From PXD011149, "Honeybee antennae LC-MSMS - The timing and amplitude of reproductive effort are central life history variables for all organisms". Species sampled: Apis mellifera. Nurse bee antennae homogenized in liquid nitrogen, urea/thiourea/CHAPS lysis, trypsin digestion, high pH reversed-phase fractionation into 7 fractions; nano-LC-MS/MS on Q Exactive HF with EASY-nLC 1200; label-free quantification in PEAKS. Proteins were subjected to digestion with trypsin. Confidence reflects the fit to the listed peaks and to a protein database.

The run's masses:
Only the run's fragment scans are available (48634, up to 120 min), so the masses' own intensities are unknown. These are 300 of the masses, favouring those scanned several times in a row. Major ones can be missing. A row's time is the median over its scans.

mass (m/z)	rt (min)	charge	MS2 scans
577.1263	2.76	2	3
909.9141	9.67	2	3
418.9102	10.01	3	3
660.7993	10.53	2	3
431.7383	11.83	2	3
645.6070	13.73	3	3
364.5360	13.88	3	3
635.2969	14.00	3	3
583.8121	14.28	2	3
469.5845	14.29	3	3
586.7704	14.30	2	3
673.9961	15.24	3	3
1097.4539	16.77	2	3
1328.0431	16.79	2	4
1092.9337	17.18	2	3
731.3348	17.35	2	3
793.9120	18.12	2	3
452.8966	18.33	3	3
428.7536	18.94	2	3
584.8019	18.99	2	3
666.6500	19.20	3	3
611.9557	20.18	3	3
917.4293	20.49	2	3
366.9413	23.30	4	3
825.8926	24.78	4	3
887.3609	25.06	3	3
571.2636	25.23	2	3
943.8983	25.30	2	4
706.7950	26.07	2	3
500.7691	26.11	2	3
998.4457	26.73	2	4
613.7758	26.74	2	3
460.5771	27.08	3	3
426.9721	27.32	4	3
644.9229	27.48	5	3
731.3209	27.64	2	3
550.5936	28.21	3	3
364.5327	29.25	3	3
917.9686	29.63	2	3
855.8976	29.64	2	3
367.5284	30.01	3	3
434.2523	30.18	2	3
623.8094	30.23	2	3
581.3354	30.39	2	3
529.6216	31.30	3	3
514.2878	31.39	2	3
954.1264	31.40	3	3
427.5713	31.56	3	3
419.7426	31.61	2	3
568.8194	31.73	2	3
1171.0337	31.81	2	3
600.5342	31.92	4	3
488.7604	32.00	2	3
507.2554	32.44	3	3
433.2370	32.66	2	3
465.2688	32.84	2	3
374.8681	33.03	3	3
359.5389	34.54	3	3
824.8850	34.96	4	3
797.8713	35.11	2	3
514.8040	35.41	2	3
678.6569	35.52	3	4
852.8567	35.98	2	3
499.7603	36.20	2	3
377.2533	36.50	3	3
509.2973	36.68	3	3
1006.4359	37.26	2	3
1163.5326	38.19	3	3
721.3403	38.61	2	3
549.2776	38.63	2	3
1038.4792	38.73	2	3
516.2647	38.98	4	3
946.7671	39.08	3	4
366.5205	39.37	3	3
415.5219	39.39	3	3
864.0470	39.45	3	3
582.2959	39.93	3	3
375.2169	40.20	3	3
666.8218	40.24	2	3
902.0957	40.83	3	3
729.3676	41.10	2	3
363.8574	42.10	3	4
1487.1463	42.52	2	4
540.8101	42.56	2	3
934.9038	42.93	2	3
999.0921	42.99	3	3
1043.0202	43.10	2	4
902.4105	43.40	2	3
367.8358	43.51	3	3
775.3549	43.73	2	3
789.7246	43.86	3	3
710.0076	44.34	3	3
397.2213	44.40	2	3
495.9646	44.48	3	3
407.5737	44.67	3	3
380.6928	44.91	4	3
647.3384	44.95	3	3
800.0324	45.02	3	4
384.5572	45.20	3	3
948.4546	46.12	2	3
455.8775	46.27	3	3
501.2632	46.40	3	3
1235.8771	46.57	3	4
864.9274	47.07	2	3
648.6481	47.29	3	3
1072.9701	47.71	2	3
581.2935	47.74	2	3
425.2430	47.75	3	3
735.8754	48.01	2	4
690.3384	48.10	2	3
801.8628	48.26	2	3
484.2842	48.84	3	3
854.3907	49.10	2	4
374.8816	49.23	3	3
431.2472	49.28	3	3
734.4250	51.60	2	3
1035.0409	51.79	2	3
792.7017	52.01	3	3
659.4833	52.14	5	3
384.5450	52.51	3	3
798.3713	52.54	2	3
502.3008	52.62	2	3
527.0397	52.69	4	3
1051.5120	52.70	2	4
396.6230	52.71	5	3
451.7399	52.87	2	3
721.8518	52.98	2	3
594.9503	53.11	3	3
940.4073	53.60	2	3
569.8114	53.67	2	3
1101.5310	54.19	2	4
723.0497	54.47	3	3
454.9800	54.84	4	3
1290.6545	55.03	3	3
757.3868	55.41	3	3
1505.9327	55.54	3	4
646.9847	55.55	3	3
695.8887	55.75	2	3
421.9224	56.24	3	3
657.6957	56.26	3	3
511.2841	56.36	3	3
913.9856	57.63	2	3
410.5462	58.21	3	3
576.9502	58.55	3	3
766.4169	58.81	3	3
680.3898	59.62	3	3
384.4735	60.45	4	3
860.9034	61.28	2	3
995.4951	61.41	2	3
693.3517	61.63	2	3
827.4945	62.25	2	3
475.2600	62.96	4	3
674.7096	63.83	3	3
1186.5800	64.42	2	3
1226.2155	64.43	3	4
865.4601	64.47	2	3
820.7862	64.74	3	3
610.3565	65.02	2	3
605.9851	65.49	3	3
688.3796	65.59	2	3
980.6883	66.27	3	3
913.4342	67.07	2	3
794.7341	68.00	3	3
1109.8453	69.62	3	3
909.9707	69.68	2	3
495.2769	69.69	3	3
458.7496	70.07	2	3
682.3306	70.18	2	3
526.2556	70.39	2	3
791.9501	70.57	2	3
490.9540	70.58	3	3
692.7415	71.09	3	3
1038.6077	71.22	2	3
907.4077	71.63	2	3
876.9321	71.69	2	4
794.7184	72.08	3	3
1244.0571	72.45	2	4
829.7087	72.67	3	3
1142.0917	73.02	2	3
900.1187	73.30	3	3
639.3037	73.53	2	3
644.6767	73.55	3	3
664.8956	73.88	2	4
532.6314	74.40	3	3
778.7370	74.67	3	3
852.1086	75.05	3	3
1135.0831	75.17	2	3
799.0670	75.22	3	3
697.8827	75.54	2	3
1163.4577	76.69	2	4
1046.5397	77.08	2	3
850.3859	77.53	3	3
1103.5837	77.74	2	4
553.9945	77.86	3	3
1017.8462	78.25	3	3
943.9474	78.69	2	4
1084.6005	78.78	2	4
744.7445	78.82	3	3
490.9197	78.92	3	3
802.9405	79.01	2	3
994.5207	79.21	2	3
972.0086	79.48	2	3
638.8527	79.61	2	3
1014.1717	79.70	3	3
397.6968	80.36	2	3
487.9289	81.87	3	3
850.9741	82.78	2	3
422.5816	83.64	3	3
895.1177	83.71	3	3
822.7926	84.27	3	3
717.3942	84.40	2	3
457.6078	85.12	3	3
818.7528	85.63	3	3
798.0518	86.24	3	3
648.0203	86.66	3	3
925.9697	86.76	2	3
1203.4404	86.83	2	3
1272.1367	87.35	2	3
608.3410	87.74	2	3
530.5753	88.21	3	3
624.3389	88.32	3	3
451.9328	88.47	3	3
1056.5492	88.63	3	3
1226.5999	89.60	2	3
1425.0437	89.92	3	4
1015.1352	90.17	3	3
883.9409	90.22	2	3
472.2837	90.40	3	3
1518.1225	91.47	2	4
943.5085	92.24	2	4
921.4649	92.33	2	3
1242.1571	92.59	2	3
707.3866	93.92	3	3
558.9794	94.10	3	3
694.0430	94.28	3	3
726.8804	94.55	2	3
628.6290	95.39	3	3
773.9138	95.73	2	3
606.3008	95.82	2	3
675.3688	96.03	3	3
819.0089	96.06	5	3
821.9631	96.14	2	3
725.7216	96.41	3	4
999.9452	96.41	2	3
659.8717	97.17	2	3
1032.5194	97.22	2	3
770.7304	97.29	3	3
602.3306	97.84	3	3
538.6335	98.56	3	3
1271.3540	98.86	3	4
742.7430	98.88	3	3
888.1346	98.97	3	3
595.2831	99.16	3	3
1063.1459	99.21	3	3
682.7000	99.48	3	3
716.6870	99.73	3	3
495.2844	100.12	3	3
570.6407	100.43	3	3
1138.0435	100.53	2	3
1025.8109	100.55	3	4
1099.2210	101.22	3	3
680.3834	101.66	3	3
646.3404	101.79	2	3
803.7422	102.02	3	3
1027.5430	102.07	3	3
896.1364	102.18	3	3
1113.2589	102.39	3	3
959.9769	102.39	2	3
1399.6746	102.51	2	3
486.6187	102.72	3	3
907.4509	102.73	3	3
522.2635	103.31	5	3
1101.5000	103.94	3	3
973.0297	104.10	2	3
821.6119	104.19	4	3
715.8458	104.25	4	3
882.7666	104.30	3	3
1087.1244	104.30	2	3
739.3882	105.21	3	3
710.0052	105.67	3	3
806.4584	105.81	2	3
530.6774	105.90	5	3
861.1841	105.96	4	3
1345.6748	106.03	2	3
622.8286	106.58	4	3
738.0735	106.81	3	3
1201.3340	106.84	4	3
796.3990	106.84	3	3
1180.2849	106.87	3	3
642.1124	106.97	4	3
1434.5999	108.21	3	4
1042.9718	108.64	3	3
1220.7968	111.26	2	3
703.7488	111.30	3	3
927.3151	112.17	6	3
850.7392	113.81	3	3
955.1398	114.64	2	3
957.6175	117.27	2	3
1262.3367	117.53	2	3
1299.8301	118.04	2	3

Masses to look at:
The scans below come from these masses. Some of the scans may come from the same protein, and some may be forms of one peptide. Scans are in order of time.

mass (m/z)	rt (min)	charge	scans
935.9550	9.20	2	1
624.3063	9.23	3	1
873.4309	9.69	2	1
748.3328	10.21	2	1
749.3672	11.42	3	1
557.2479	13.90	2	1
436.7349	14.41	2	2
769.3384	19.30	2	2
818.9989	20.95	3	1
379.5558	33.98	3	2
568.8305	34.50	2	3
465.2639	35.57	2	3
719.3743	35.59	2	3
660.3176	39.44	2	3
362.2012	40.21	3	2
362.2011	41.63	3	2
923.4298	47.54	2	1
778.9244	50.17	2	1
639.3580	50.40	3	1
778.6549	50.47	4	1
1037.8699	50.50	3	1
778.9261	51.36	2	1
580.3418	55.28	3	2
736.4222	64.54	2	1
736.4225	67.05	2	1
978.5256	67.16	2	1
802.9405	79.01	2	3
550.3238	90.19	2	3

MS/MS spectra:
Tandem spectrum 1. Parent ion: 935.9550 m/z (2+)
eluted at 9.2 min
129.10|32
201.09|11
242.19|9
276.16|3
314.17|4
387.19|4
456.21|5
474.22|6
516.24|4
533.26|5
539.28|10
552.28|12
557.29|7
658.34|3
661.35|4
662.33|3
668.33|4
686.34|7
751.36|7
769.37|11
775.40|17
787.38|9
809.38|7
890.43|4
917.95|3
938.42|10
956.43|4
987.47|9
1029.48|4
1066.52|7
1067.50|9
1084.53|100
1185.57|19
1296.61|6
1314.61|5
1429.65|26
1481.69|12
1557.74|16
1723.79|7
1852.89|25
Possible identities:
  EALKDETPPDNKQEEK, 99%
Source protein: Failed axon connections isoform X1 (409643, A0A7M7R726)
Assignments: 276.16 = y2, 533.26 = y4, 661.35 = y5, 775.40 = y6, 890.43 = y7, 987.47 = y8, 1084.53 = y9, 1185.57 = y10, 1314.61 = y11, 1429.65 = y12, 1557.74 = y13, 201.09 = b2, 314.17 = b3, 557.29 = b5, 686.34 = b6, 787.38 = b7, 129.10 = y1-H2O, 387.19 = y3-H2O, 1066.52 = y9-H2O, 1067.50 = y9-NH3, 1296.61 = y11-H2O, 539.28 = b5-H2O, 668.33 = b6-H2O, 769.37 = b7-H2O, 658.34 = a6, 242.19 = LK internal, 474.22 = KDET internal, 552.28 = PPDNK internal

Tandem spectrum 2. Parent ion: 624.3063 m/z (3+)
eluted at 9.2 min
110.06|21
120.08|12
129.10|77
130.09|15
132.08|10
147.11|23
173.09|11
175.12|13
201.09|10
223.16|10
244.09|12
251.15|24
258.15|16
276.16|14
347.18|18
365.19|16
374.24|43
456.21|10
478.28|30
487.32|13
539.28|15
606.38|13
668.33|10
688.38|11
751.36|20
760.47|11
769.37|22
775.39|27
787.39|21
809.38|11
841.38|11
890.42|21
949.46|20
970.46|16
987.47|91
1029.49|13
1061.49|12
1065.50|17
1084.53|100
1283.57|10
The same neutral mass as scan 1, at another charge and at about the same time. The peaks in common include scan 1's b2, b7, y2, y6, y7, y8 and y9.
Possible identities:
  EALKDETPPDNKQEEK, 90%
Source protein: Failed axon connections isoform X1 (409643, A0A7M7R726)
Assignments: 147.11 = y1, 276.16 = y2, 775.39 = y6, 890.42 = y7, 987.47 = y8, 1084.53 = y9, 201.09 = b2, 787.39 = b7, 129.10 = y1-H2O, 130.09 = y1-NH3, 258.15 = y2-H2O, 539.28 = b5-H2O, 668.33 = b6-H2O, 769.37 = b7-H2O, 173.09 = a2

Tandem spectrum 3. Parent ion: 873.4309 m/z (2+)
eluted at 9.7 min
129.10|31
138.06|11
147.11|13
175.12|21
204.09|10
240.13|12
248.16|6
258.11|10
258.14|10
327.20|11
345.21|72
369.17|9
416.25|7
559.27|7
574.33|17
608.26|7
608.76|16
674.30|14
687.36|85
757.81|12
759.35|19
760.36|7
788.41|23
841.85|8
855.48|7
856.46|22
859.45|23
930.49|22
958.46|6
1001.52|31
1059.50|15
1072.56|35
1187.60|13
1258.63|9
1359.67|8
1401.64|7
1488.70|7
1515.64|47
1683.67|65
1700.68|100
Possible identities:
  KEETADAAAATPSSAPTK, 99%
Source protein: Failed axon connections isoform X1 (409643, A0A7M7R726)
Assignments: 147.11 = y1, 248.16 = y2, 345.21 = y3, 416.25 = y4, 687.36 = y7, 788.41 = y8, 859.45 = y9, 930.49 = y10, 1001.52 = y11, 1072.56 = y12, 1187.60 = y13, 1258.63 = y14, 1359.67 = y15, 1488.70 = y16, 258.14 = b2, 559.27 = b5, 674.30 = b6, 958.46 = b10, 1059.50 = b11, 1401.64 = b15, 129.10 = y1-H2O, 327.20 = y3-H2O, 240.13 = b2-H2O, 369.17 = b3-H2O, 258.11 = ADA internal

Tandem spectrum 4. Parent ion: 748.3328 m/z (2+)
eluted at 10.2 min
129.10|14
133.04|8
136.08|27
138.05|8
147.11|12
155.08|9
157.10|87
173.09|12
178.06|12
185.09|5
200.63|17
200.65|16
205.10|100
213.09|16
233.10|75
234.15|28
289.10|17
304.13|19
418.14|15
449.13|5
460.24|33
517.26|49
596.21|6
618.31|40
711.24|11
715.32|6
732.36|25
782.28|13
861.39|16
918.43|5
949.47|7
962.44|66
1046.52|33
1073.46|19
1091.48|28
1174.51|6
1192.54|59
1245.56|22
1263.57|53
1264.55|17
Possible identities:
  TMATETENTGPESK, 99%
Source protein: Failed axon connections isoform X1 (409643, A0A7M7R726)
Assignments: 147.11 = y1, 234.15 = y2, 460.24 = y4, 517.26 = y5, 618.31 = y6, 732.36 = y7, 861.39 = y8, 962.44 = y9, 1091.48 = y10, 1192.54 = y11, 1263.57 = y12, 233.10 = b2, 304.13 = b3, 129.10 = y1-H2O, 715.32 = y7-NH3, 1073.46 = y10-H2O, 1174.51 = y11-H2O, 1245.56 = y12-H2O, 205.10 = a2, 155.08 = GP internal, 173.09 = AT internal

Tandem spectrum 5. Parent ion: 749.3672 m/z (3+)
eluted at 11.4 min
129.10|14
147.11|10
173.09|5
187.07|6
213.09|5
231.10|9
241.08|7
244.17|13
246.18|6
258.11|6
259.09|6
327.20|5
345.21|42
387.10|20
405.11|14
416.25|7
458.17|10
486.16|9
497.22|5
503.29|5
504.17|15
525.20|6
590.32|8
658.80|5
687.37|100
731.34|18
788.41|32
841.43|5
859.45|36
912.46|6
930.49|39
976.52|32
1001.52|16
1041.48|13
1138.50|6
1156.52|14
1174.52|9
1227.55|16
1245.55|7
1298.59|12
Relative to scan 3, the neutral mass is about 500.23 Da heavier. Recurring here: scan 3's y1, y3, y4, y7, y8, y9, y10 and y11. Moved by the same mass: scan 3's b6 to 1174.52 (b10 here).
Possible identities:
  EENKKEETADAAAATPSSAPTK, 99%
Source protein: Failed axon connections isoform X1 (409643, A0A7M7R726)
Assignments: 147.11 = y1, 345.21 = y3, 416.25 = y4, 590.32 = y6, 687.37 = y7, 788.41 = y8, 859.45 = y9, 930.49 = y10, 1001.52 = y11, 259.09 = b2, 1174.52 = b10, 1245.55 = b11, 658.80 = b12^2, 129.10 = y1-H2O, 327.20 = y3-H2O, 241.08 = b2-H2O, 1041.48 = b9-H2O, 1156.52 = b10-H2O, 1227.55 = b11-H2O, 1298.59 = b12-H2O, 231.10 = a2, 173.09 = TA internal, 187.07 = AD internal, 258.11 = ADA internal

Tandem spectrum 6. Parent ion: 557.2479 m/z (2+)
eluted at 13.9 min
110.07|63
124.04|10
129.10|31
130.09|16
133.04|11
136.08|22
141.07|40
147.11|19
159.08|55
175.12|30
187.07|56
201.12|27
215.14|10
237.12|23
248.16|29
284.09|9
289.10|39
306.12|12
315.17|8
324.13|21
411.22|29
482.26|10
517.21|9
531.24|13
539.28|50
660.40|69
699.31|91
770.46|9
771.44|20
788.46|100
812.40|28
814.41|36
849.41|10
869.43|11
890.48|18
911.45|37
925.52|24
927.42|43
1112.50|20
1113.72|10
Possible identities:
  GEDLC[+57.0215]GAYTK, 99%
Source protein: Uncharacterized protein LOC727126 (727126, A0A7M7G0D7)
Assignments: 147.11 = y1, 248.16 = y2, 411.22 = y3, 482.26 = y4, 539.28 = y5, 699.31 = y6, 812.40 = y7, 927.42 = y8, 187.07 = b2, 129.10 = y1-H2O, 130.09 = y1-NH3, 284.09 = b3-H2O, 159.08 = a2, 289.10 = C[+57.0215]GA internal, 133.04 = imm(C(cam)), 136.08 = imm(Y)
Looks chimeric with: DAHQSLLATR (2+, m/z 556.30): 175.12 = y1, 324.13 = b3, 660.40 = y6, 788.46 = y7, 925.52 = y8

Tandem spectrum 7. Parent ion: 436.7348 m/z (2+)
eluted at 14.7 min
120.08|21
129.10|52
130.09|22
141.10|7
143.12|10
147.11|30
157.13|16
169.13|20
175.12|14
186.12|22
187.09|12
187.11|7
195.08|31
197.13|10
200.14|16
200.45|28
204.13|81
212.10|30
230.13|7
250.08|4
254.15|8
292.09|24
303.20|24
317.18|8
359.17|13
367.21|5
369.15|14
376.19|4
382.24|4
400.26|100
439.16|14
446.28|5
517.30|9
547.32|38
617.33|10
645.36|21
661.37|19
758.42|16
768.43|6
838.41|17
Possible identities:
  NPNFPVGK, 99%
Source protein: Prostaglandin reductase 1 (411378, A0A7M7TF77)
Assignments: 147.11 = y1, 204.13 = y2, 303.20 = y3, 400.26 = y4, 547.32 = y5, 661.37 = y6, 758.42 = y7, 212.10 = b2, 129.10 = y1-H2O, 130.09 = y1-NH3, 186.12 = y2-H2O, 187.11 = y2-NH3, 382.24 = y4-H2O, 195.08 = b2-NH3, 169.13 = PV-CO internal, 197.13 = PV internal, 254.15 = PVG internal, 359.17 = PNF internal, 120.08 = imm(F)

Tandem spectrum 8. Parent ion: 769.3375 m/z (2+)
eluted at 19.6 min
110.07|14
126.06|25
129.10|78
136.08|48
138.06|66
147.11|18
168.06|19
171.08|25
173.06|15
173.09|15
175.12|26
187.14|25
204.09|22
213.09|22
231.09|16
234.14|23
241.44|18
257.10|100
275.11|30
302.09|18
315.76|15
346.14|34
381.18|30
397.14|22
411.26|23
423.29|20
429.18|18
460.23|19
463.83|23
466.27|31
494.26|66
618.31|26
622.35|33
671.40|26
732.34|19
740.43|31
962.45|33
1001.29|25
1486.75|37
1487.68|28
Relative to scan 4, the neutral mass is about 42.01 Da heavier. Recurring here: that scan's y1, y2, y4, y6, y7 and y9. Moved by the same mass: that scan's b2 to 275.11, b3 to 346.14.
Possible identities:
  [+42.0106]-TMATETENTGPESK, 99%
Source protein: Failed axon connections isoform X1 (409643, A0A7M7R726)
Assignments: 147.11 = y1, 234.14 = y2, 460.23 = y4, 618.31 = y6, 732.34 = y7, 962.45 = y9, 275.11 = b2, 346.14 = b3, 129.10 = y1-H2O, 257.10 = b2-H2O, 429.18 = b4-H2O

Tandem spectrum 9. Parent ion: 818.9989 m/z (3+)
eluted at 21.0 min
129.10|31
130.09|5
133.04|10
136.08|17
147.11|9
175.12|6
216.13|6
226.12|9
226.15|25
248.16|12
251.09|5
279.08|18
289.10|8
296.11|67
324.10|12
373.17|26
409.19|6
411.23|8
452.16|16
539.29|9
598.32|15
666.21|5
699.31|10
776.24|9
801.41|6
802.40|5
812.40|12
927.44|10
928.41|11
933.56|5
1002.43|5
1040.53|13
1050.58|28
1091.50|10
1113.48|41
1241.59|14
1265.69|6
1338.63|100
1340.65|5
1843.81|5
Compared with scan 6, the neutral mass is about 1341.49 Da heavier. Recurring here: that scan's y1, y2, y3, y5, y6, y7 and y8.
Possible identities:
  C[+57.0215]YQC[+57.0215]SSDTDPKGEDLC[+57.0215]GAYTK, 99%
Source protein: Uncharacterized protein LOC727126 (727126, A0A7M7G0D7)
Assignments: 147.11 = y1, 248.16 = y2, 411.23 = y3, 539.29 = y5, 699.31 = y6, 812.40 = y7, 927.44 = y8, 1113.48 = y10, 1241.59 = y11, 1338.63 = y12, 1843.81 = y17, 1002.43 = y18^2, 324.10 = b2, 452.16 = b3, 129.10 = y1-H2O, 130.09 = y1-NH3, 133.04 = a1, 296.11 = a2, 226.15 = PK internal, 289.10 = QC[+57.0215] internal, 136.08 = imm(Y)

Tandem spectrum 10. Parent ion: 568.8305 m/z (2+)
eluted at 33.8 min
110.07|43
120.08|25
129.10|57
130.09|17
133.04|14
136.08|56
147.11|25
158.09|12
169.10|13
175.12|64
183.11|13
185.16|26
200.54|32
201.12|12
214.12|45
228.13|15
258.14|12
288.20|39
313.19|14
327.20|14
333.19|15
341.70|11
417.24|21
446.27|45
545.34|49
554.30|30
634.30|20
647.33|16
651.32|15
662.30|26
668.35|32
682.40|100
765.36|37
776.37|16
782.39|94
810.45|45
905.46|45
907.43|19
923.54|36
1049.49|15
Possible identities:
  VNLQHVLGTR, 99%
Source protein: Failed axon connections isoform X1 (409643, A0A7M7R726)
Assignments: 175.12 = y1, 333.19 = y3, 446.27 = y4, 545.34 = y5, 682.40 = y6, 341.70 = y6^2, 810.45 = y7, 923.54 = y8, 214.12 = b2, 327.20 = b3, 158.09 = y1-NH3, 110.07 = imm(H)

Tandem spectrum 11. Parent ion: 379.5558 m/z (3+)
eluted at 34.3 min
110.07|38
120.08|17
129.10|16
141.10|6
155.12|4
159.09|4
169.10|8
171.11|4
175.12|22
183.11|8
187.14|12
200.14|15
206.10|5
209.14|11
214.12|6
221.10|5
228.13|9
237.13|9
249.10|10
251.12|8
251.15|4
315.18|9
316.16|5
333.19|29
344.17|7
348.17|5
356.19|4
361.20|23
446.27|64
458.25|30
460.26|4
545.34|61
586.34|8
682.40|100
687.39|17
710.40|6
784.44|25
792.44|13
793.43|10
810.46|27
The same neutral mass as scan 10, in a different charge state and at about the same time. Recurring here: scan 10's b2, y1, y3, y4, y5, y6 and y7.
Possible identities:
  VNLQHVLGTR, 99%
Source protein: Failed axon connections isoform X1 (409643, A0A7M7R726)
Assignments: 175.12 = y1, 333.19 = y3, 446.27 = y4, 545.34 = y5, 682.40 = y6, 810.46 = y7, 214.12 = b2, 315.18 = y3-H2O, 316.16 = y3-NH3, 792.44 = y7-H2O, 793.43 = y7-NH3, 171.11 = LG internal, 200.14 = NL-CO internal, 209.14 = HV-CO internal, 228.13 = NL internal, 237.13 = HV internal, 356.19 = NLQ internal, 110.07 = imm(H)

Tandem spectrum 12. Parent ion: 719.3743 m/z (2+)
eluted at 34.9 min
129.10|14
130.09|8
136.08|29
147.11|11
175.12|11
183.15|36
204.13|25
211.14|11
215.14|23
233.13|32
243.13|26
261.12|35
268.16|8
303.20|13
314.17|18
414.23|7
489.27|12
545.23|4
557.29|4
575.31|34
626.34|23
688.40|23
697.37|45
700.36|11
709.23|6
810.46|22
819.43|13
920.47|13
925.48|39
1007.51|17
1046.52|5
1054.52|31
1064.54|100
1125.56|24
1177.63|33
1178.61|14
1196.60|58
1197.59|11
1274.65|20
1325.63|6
Possible identities:
  YPIGSTMIGSQVGK, 99%
Source protein: Prostaglandin reductase 1 (411378, A0A7M7TF77)
Assignments: 147.11 = y1, 204.13 = y2, 303.20 = y3, 575.31 = y6, 688.40 = y7, 819.43 = y8, 1064.54 = y11, 1177.63 = y12, 261.12 = b2, 129.10 = y1-H2O, 130.09 = y1-NH3, 414.23 = y4-NH3, 1046.52 = y11-H2O, 233.13 = a2, 183.15 = PI-CO internal, 211.14 = PI internal, 268.16 = PIG internal, 136.08 = imm(Y)
Looks chimeric with: IEAAEDIAHNLSR (2+, m/z 719.87): 175.12 = y1, 243.13 = b2, 314.17 = b3, 489.27 = y4, 626.34 = y5, 697.37 = y6, 810.46 = y7, 925.48 = y8, 1125.56 = y10, 1196.60 = y11

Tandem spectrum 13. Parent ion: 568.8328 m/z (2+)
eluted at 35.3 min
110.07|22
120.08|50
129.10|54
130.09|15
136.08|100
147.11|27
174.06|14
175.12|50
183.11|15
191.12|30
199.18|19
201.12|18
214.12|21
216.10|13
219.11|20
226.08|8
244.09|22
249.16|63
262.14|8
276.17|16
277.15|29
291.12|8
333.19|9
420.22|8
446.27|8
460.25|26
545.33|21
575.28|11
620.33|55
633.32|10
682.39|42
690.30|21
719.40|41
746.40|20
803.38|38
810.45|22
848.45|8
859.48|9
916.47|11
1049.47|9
The same precursor as scan 10. Recurring here: that scan's b2, y1, y3, y4, y5, y6 and y7.
Possible identities:
  VNLQHVLGTR, 99%
Source protein: Failed axon connections isoform X1 (409643, A0A7M7R726)
Assignments: 175.12 = y1, 276.17 = y2, 333.19 = y3, 446.27 = y4, 545.33 = y5, 682.39 = y6, 810.45 = y7, 214.12 = b2, 110.07 = imm(H)
Looks chimeric with: AFIIDDGVER (2+, m/z 567.79): 219.11 = b2, 460.25 = y4, 575.28 = y5, 690.30 = y6, 916.47 = y8

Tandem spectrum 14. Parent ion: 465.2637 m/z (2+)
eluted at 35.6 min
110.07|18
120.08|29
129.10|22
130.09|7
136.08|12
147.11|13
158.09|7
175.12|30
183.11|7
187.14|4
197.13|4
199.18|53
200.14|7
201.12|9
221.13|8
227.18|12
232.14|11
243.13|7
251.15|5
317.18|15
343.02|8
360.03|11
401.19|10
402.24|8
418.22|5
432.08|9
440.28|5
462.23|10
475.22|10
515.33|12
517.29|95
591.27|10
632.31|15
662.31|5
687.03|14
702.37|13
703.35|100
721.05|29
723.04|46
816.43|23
Possible identities:
  IIADVGWR, 99%
Source protein: Prostaglandin reductase 1 (411378, A0A7M7TF77)
Assignments: 175.12 = y1, 418.22 = y3, 517.29 = y4, 632.31 = y5, 703.35 = y6, 816.43 = y7, 227.18 = b2, 158.09 = y1-NH3, 401.19 = y3-NH3, 199.18 = a2

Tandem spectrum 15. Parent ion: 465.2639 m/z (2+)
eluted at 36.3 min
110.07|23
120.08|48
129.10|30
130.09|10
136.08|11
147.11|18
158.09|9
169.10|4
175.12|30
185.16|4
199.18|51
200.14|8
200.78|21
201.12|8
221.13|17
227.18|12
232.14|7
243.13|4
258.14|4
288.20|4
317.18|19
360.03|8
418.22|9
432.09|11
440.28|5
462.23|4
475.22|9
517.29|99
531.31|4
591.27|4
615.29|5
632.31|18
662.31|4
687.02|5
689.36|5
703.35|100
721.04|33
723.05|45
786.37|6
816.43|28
Same precursor as scan 14. Shared peaks include that scan's b2, y1, y3, y4, y5, y6 and y7.
Possible identities:
  IIADVGWR, 99%
Source protein: Prostaglandin reductase 1 (411378, A0A7M7TF77)
Assignments: 175.12 = y1, 418.22 = y3, 517.29 = y4, 632.31 = y5, 703.35 = y6, 816.43 = y7, 227.18 = b2, 158.09 = y1-NH3, 615.29 = y5-NH3, 199.18 = a2

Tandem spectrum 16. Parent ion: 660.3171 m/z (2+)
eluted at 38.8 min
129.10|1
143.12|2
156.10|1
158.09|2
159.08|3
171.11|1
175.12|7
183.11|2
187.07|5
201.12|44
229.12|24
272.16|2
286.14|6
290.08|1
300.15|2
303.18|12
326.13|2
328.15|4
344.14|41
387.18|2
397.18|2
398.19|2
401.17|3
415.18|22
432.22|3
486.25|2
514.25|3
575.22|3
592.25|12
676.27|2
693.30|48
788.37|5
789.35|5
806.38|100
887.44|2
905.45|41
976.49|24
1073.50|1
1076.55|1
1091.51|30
Possible identities:
  DLDAVLTC[+57.0215]EQR, 99%
Source protein: Failed axon connections isoform X1 (409643, A0A7M7R726)
Assignments: 175.12 = y1, 303.18 = y2, 432.22 = y3, 592.25 = y4, 693.30 = y5, 806.38 = y6, 905.45 = y7, 976.49 = y8, 1091.51 = y9, 229.12 = b2, 344.14 = b3, 415.18 = b4, 514.25 = b5, 158.09 = y1-NH3, 575.22 = y4-NH3, 676.27 = y5-NH3, 788.37 = y6-H2O, 789.35 = y6-NH3, 887.44 = y7-H2O, 1073.50 = y9-H2O, 326.13 = b3-H2O, 201.12 = a2, 387.18 = a4, 486.25 = a5, 143.12 = AV-CO internal, 159.08 = DA-CO internal, 171.11 = AV internal, 187.07 = DA internal, 286.14 = DAV internal, 300.15 = LDA internal

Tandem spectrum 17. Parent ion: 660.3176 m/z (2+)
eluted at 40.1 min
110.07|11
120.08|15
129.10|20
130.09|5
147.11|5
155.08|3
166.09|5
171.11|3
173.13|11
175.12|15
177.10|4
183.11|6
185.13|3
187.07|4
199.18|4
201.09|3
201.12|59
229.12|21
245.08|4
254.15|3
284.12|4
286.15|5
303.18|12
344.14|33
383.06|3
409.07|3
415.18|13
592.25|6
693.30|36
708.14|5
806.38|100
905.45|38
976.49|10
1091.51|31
Same precursor as scan 16. Recurring here: that scan's y1, y2, y4, y5, y6, y7, y8 and y9.
Possible identities:
  DLDAVLTC[+57.0215]EQR, 99%
Source protein: Failed axon connections isoform X1 (409643, A0A7M7R726)
Assignments: 175.12 = y1, 303.18 = y2, 592.25 = y4, 693.30 = y5, 806.38 = y6, 905.45 = y7, 976.49 = y8, 1091.51 = y9, 229.12 = b2, 344.14 = b3, 415.18 = b4, 286.15 = y2-NH3, 201.12 = a2, 171.11 = AV internal, 187.07 = DA internal

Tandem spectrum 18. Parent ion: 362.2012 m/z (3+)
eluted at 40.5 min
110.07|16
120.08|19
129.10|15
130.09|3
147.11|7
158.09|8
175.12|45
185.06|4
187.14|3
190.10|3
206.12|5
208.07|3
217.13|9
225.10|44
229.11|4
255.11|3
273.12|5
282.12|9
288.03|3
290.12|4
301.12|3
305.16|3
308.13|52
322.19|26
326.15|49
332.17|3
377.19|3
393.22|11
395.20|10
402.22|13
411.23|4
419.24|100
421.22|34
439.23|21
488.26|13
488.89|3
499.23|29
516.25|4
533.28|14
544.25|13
Possible identities:
  SHTIINPFR, 99%
Source protein: Prostaglandin reductase 1 (411378, A0A7M7TF77)
Assignments: 175.12 = y1, 322.19 = y2, 419.24 = y3, 533.28 = y4, 225.10 = b2, 326.15 = b3, 439.23 = b4, 158.09 = y1-NH3, 305.16 = y2-NH3, 402.22 = y3-NH3, 308.13 = b3-H2O, 421.22 = b4-H2O, 411.23 = a4, 110.07 = imm(H), 120.08 = imm(F)

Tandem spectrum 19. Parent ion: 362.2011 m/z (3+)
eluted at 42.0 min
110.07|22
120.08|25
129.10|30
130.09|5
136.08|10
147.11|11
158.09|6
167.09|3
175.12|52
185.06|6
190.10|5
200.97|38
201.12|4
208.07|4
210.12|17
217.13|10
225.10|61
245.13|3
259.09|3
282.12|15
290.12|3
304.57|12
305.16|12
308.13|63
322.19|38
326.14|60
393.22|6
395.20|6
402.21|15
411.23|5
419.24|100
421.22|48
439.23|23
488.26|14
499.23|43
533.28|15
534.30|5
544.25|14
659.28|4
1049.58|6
Same precursor as scan 18. Recurring here: that scan's b2, b3, b4, y1, y2, y3 and y4.
Possible identities:
  SHTIINPFR, 99%
Source protein: Prostaglandin reductase 1 (411378, A0A7M7TF77)
Assignments: 175.12 = y1, 322.19 = y2, 419.24 = y3, 210.12 = y3^2, 533.28 = y4, 225.10 = b2, 326.14 = b3, 439.23 = b4, 158.09 = y1-NH3, 305.16 = y2-NH3, 402.21 = y3-NH3, 308.13 = b3-H2O, 421.22 = b4-H2O, 411.23 = a4, 217.13 = PF-CO internal, 245.13 = PF internal, 110.07 = imm(H), 120.08 = imm(F)

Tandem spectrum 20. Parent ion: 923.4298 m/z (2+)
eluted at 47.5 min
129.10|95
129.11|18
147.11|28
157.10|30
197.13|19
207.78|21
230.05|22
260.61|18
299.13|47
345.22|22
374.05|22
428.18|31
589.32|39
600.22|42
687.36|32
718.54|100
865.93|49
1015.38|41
Possible identities: unassigned

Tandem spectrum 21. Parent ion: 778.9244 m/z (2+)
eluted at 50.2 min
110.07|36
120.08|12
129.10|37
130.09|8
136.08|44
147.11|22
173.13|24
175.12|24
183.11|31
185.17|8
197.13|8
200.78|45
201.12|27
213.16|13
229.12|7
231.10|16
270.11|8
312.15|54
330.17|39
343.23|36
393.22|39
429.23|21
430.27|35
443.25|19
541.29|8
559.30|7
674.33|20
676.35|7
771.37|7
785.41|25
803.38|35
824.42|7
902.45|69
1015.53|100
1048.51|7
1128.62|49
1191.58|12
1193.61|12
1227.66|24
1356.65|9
Possible identities:
  VTEVLLVEDESPVK, 99%
Source protein: Coatomer subunit delta (552346, A0A7M7TFV7)
Assignments: 147.11 = y1, 343.23 = y3, 430.27 = y4, 674.33 = y6, 803.38 = y7, 902.45 = y8, 1015.53 = y9, 1128.62 = y10, 201.12 = b2, 330.17 = b3, 429.23 = b4, 129.10 = y1-H2O, 130.09 = y1-NH3, 541.29 = y5-H2O, 183.11 = b2-H2O, 312.15 = b3-H2O, 173.13 = a2, 185.17 = VL-CO internal, 197.13 = PV internal, 213.16 = VL internal, 229.12 = EV internal, 231.10 = TE internal, 443.25 = TEVL internal

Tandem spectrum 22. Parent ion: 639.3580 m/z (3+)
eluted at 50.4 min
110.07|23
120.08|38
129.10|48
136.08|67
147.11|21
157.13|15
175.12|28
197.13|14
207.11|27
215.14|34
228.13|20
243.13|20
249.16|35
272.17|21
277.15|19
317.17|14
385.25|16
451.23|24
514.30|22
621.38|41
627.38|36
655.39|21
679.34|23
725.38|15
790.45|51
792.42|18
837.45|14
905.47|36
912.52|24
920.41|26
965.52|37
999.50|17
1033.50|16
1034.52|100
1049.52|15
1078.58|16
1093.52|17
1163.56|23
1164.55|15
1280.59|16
Possible identities:
  PTSLTPQIINTEPVHLR, 80%
Source protein: Coatomer subunit delta (552346, A0A7M7TFV7), if the peptide is right
Assignments: 175.12 = y1, 621.38 = y5, 965.52 = y8, 725.38 = b7, 110.07 = imm(H)

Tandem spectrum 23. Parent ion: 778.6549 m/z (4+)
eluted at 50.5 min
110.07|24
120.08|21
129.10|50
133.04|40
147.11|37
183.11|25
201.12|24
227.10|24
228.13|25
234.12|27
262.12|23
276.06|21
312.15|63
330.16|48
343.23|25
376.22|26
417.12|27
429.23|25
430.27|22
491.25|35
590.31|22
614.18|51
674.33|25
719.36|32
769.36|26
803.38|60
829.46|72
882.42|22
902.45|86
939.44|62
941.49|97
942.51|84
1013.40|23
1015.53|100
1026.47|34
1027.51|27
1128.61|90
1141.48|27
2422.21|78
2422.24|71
Possible identities:
  DTINFVPEPVRPSYTPTQKPVNAGPGAMK, 60%
Source protein: Coatomer subunit delta (552346, A0A7M7TFV7), if the peptide is right
Assignments: 147.11 = y1, 941.49 = y10, 2422.24 = y23, 330.16 = b3, 129.10 = y1-H2O, 312.15 = b3-H2O, 120.08 = imm(F)
Looks chimeric with: VTEVLLVEDESPVK (2+, m/z 778.92): 201.12 = b2, 343.23 = y3, 429.23 = b4, 430.27 = y4, 803.38 = y7, 902.45 = y8, 1015.53 = y9, 1128.61 = y10

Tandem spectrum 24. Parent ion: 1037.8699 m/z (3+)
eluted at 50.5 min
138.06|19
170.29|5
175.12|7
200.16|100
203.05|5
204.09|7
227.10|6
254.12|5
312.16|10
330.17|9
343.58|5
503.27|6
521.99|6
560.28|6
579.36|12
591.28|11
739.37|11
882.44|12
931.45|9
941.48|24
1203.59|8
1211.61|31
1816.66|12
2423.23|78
Possible identities:
  DTINFVPEPVRPSYTPTQKPVNAGPGAMK, 60%
Source protein: Coatomer subunit delta (552346, A0A7M7TFV7), if the peptide is right
Assignments: 503.27 = y5, 560.28 = y6, 941.48 = y10, 1211.61 = y23^2, 330.17 = b3, 591.28 = b5, 312.16 = b3-H2O

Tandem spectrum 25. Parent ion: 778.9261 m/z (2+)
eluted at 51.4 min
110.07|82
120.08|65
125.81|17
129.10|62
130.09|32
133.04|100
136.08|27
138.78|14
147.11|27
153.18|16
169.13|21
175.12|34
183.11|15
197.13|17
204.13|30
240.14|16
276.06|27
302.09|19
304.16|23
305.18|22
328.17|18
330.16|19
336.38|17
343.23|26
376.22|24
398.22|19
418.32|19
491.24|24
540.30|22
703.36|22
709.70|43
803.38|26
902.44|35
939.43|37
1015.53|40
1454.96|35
The same precursor as scan 21. Shared peaks include scan 21's b3, y1, y3, y7, y8 and y9.
Possible identities:
  VTEVLLVEDESPVK, 90%
Source protein: Coatomer subunit delta (552346, A0A7M7TFV7)
Assignments: 147.11 = y1, 343.23 = y3, 803.38 = y7, 902.44 = y8, 1015.53 = y9, 330.16 = b3, 129.10 = y1-H2O, 130.09 = y1-NH3, 183.11 = b2-H2O

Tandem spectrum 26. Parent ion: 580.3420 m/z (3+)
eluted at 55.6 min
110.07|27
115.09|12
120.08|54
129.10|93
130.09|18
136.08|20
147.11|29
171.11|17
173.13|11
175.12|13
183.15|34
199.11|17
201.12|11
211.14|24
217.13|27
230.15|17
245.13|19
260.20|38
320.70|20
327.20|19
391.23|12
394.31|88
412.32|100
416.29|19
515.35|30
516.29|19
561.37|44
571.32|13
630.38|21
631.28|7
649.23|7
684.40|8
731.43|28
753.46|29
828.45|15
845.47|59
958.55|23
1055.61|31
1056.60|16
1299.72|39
Possible identities:
  IPTKPFPLNTDVGVLK, 99%
Source protein: Coatomer subunit delta (552346, A0A7M7TFV7)
Assignments: 147.11 = y1, 260.20 = y2, 416.29 = y4, 515.35 = y5, 630.38 = y6, 731.43 = y7, 845.47 = y8, 958.55 = y9, 1055.61 = y10, 1299.72 = y12, 211.14 = b2, 684.40 = b6, 391.23 = b7^2, 129.10 = y1-H2O, 130.09 = y1-NH3, 828.45 = y8-NH3, 183.15 = a2, 171.11 = PT-CO internal, 199.11 = PT internal, 217.13 = PF-CO internal, 230.15 = TK internal, 245.13 = PF internal, 327.20 = PTK internal, 120.08 = imm(F)

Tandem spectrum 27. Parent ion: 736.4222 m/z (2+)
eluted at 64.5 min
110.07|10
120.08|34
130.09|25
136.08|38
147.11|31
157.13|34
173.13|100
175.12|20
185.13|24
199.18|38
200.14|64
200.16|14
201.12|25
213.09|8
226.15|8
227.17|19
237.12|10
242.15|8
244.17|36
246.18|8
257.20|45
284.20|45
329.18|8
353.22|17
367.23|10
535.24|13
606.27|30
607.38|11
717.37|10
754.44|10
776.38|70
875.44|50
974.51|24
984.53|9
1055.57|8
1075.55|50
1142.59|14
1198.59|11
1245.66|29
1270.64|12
Possible identities:
  ILGLTVVGIAGSDEK, 99%
Source protein: Prostaglandin reductase 1 (411378, A0A7M7TF77)
Assignments: 147.11 = y1, 535.24 = y5, 606.27 = y6, 776.38 = y8, 875.44 = y9, 974.51 = y10, 1075.55 = y11, 1245.66 = y13, 227.17 = b2, 284.20 = b3, 130.09 = y1-NH3, 199.18 = a2, 157.13 = IA-CO internal, 185.13 = IA internal, 242.15 = GIA internal
Looks chimeric with: TVQSAETFFTIVK (2+, m/z 735.90): 201.12 = b2, 246.18 = y2, 329.18 = b3, 607.38 = y5, 754.44 = y6, 1055.57 = y9

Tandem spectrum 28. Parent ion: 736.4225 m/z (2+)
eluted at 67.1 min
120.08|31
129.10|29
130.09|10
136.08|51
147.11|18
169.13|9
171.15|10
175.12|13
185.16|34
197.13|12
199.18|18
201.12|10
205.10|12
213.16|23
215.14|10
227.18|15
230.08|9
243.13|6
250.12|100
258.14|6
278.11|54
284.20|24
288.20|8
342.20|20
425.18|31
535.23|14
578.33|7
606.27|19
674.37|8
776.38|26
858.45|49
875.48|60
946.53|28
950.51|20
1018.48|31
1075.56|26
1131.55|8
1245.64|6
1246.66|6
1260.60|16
Same precursor as scan 27, but 3 min later. Shared peaks include scan 27's b2, b3, y1, y5, y6, y8 and y11.
Possible identities:
  ILGLTVVGIAGSDEK, 99%
Source protein: Prostaglandin reductase 1 (411378, A0A7M7TF77)
Assignments: 147.11 = y1, 535.23 = y5, 606.27 = y6, 776.38 = y8, 1075.56 = y11, 227.18 = b2, 284.20 = b3, 129.10 = y1-H2O, 130.09 = y1-NH3, 258.14 = y2-H2O, 199.18 = a2
Looks chimeric with: VIEIC[+57.0215]PWSAELR (2+, m/z 736.88): 175.12 = y1, 213.16 = b2, 288.20 = y2, 342.20 = b3, 858.45 = y7, 1018.48 = y8, 1131.55 = y9, 1260.60 = y10

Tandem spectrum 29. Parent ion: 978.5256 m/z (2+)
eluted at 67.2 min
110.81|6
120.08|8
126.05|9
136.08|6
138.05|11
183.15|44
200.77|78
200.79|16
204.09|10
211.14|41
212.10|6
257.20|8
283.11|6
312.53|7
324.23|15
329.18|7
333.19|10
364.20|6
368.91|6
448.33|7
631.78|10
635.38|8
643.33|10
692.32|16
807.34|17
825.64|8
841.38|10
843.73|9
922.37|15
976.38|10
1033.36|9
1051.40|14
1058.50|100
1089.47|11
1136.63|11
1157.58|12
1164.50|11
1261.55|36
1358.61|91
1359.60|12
Possible identities:
  QISPIIFVPGDGGSQIEAK, 50%
Source protein: Group XV phospholipase A2 isoform X1 (552091, A0A7M7R866), if the peptide is right
Assignments: 1058.50 = y11, 1157.58 = y12, 329.18 = b3, 635.38 = b6-NH3, 120.08 = imm(F)

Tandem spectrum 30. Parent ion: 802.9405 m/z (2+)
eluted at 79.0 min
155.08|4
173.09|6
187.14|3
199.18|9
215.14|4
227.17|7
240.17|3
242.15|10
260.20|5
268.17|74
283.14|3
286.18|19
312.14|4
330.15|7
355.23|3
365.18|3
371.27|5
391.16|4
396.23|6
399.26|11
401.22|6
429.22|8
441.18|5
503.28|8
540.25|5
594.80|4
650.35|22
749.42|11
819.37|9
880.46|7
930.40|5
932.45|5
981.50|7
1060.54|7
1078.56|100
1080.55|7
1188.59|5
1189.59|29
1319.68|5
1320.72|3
Possible identities:
  ATILQPTMVFNELK, 99%
Source protein: Prostaglandin reductase 1 (411378, A0A7M7TF77)
Assignments: 260.20 = y2, 503.28 = y4, 650.35 = y5, 749.42 = y6, 880.46 = y7, 981.50 = y8, 1078.56 = y9, 173.09 = b2, 286.18 = b3, 399.26 = b4, 1060.54 = y9-H2O, 1189.59 = y10-NH3, 594.80 = y10-H2O^2, 155.08 = b2-H2O, 268.17 = b3-H2O, 187.14 = TI-CO internal, 199.18 = IL-CO internal, 215.14 = TI internal, 227.17 = IL internal, 242.15 = LQ internal, 312.14 = PTM-H2O internal, 330.15 = PTM internal, 355.23 = ILQ internal, 391.16 = FNE internal, 429.22 = PTMV internal

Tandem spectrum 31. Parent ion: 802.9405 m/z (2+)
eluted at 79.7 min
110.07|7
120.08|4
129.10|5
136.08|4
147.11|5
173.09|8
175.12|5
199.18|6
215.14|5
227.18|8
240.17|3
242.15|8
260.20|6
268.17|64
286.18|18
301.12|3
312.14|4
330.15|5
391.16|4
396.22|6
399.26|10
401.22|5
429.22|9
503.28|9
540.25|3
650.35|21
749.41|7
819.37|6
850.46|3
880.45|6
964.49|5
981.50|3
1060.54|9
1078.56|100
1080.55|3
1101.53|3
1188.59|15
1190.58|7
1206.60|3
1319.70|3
Same precursor as scan 30. The peaks in common include scan 30's b4, y2, y4, y5, y6, y7, y8 and y9.
Possible identities:
  ATILQPTMVFNELK, 99%
Source protein: Prostaglandin reductase 1 (411378, A0A7M7TF77)
Assignments: 147.11 = y1, 260.20 = y2, 503.28 = y4, 650.35 = y5, 749.41 = y6, 880.45 = y7, 981.50 = y8, 1078.56 = y9, 1206.60 = y10, 1319.70 = y11, 173.09 = b2, 286.18 = b3, 399.26 = b4, 129.10 = y1-H2O, 964.49 = y8-NH3, 1060.54 = y9-H2O, 1188.59 = y10-H2O, 268.17 = b3-H2O, 199.18 = IL-CO internal, 215.14 = TI internal, 227.18 = IL internal, 242.15 = LQ internal, 312.14 = PTM-H2O internal, 330.15 = PTM internal, 391.16 = FNE internal, 429.22 = PTMV internal, 120.08 = imm(F)

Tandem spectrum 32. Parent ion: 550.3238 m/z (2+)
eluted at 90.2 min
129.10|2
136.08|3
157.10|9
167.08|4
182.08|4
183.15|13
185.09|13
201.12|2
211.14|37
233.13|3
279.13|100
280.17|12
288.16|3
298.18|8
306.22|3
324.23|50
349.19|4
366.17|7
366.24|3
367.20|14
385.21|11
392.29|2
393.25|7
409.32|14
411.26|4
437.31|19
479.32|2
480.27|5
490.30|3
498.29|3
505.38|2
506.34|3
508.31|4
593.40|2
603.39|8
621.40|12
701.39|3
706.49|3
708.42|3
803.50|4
Possible identities:
  IPLLPSISPY, 99%
Source protein: Failed axon connections isoform X1 (409643, A0A7M7R726)
Assignments: 182.08 = y1, 279.13 = y2, 366.17 = y3, 211.14 = b2, 324.23 = b3, 437.31 = b4, 621.40 = b6, 306.22 = b3-H2O, 603.39 = b6-H2O, 803.50 = b8-H2O, 183.15 = a2, 409.32 = a4, 593.40 = a6, 157.10 = PS-CO internal, 167.08 = PS-H2O internal, 185.09 = PS internal, 201.12 = SI internal, 280.17 = LPS-H2O internal, 288.16 = SIS internal, 298.18 = LPS internal, 385.21 = PSIS internal, 411.26 = LLPS internal, 508.31 = PLLPS internal, 136.08 = imm(Y)

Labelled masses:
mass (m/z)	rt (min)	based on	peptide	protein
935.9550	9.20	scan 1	EALKDETPPDNKQEEK	Failed axon connections isoform X1 (A0A7M7R726)
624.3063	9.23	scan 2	EALKDETPPDNKQEEK	Failed axon connections isoform X1 (A0A7M7R726)
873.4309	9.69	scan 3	KEETADAAAATPSSAPTK	Failed axon connections isoform X1 (A0A7M7R726)
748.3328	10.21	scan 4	TMATETENTGPESK	Failed axon connections isoform X1 (A0A7M7R726)
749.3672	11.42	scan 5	EENKKEETADAAAATPSSAPTK	Failed axon connections isoform X1 (A0A7M7R726)
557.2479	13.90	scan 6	GEDLC[+57.0215]GAYTK	Uncharacterized protein LOC727126 (A0A7M7G0D7)
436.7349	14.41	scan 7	NPNFPVGK	Prostaglandin reductase 1 (A0A7M7TF77)
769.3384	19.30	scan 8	[+42.0106]-TMATETENTGPESK	Failed axon connections isoform X1 (A0A7M7R726)
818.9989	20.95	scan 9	C[+57.0215]YQC[+57.0215]SSDTDPKGEDLC[+57.0215]GAYTK	Uncharacterized protein LOC727126 (A0A7M7G0D7)
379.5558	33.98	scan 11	VNLQHVLGTR	Failed axon connections isoform X1 (A0A7M7R726)
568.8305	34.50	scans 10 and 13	VNLQHVLGTR	Failed axon connections isoform X1 (A0A7M7R726)
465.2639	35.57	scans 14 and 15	IIADVGWR	Prostaglandin reductase 1 (A0A7M7TF77)
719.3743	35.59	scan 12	YPIGSTMIGSQVGK	Prostaglandin reductase 1 (A0A7M7TF77)
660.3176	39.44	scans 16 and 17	DLDAVLTC[+57.0215]EQR	Failed axon connections isoform X1 (A0A7M7R726)
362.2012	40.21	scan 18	SHTIINPFR	Prostaglandin reductase 1 (A0A7M7TF77)
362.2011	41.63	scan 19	SHTIINPFR	Prostaglandin reductase 1 (A0A7M7TF77)
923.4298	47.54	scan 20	unknown	-
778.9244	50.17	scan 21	VTEVLLVEDESPVK	Coatomer subunit delta (A0A7M7TFV7)
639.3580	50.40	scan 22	PTSLTPQIINTEPVHLR (uncertain)	Coatomer subunit delta (A0A7M7TFV7), if the peptide is right
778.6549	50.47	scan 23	DTINFVPEPVRPSYTPTQKPVNAGPGAMK (uncertain)	Coatomer subunit delta (A0A7M7TFV7), if the peptide is right
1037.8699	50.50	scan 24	DTINFVPEPVRPSYTPTQKPVNAGPGAMK (uncertain)	Coatomer subunit delta (A0A7M7TFV7), if the peptide is right
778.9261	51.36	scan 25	VTEVLLVEDESPVK	Coatomer subunit delta (A0A7M7TFV7)
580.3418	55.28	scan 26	IPTKPFPLNTDVGVLK	Coatomer subunit delta (A0A7M7TFV7)
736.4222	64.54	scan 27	ILGLTVVGIAGSDEK	Prostaglandin reductase 1 (A0A7M7TF77)
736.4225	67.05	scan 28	ILGLTVVGIAGSDEK	Prostaglandin reductase 1 (A0A7M7TF77)
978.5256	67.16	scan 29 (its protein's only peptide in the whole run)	QISPIIFVPGDGGSQIEAK (uncertain)	Group XV phospholipase A2 isoform X1 (A0A7M7R866), if the peptide is right (rests on one peptide)
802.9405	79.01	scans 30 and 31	ATILQPTMVFNELK	Prostaglandin reductase 1 (A0A7M7TF77)
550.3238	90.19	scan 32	IPLLPSISPY	Failed axon connections isoform X1 (A0A7M7R726)

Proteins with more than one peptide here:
- Scans 1, 2, 3, 4, 5, 8, 10, 11, 13, 16, 17 and 32: 7 peptides of Failed axon connections isoform X1 (409643, A0A7M7R726). These scans cover residues 2-15, 25-40, 46-67, 89-98, 156-166 and 201-210 of its 391 residues.
- Scans 6 and 9: 2 peptides of Uncharacterized protein LOC727126 (727126, A0A7M7G0D7). These scans cover residues 27-47 of its 153 residues.
- Scans 7, 12, 14, 15, 18, 19, 27, 28, 30 and 31: 6 peptides of Prostaglandin reductase 1 (411378, A0A7M7TF77). These scans cover residues 57-70, 76-83, 85-101, 171-185 and 262-275 of its 337 residues.
- Scans 21, 25 and 26: 2 peptides of Coatomer subunit delta (552346, A0A7M7TFV7). These scans cover residues 351-366 and 487-500 of its 515 residues. Scans 22, 23 and 24 may belong here too.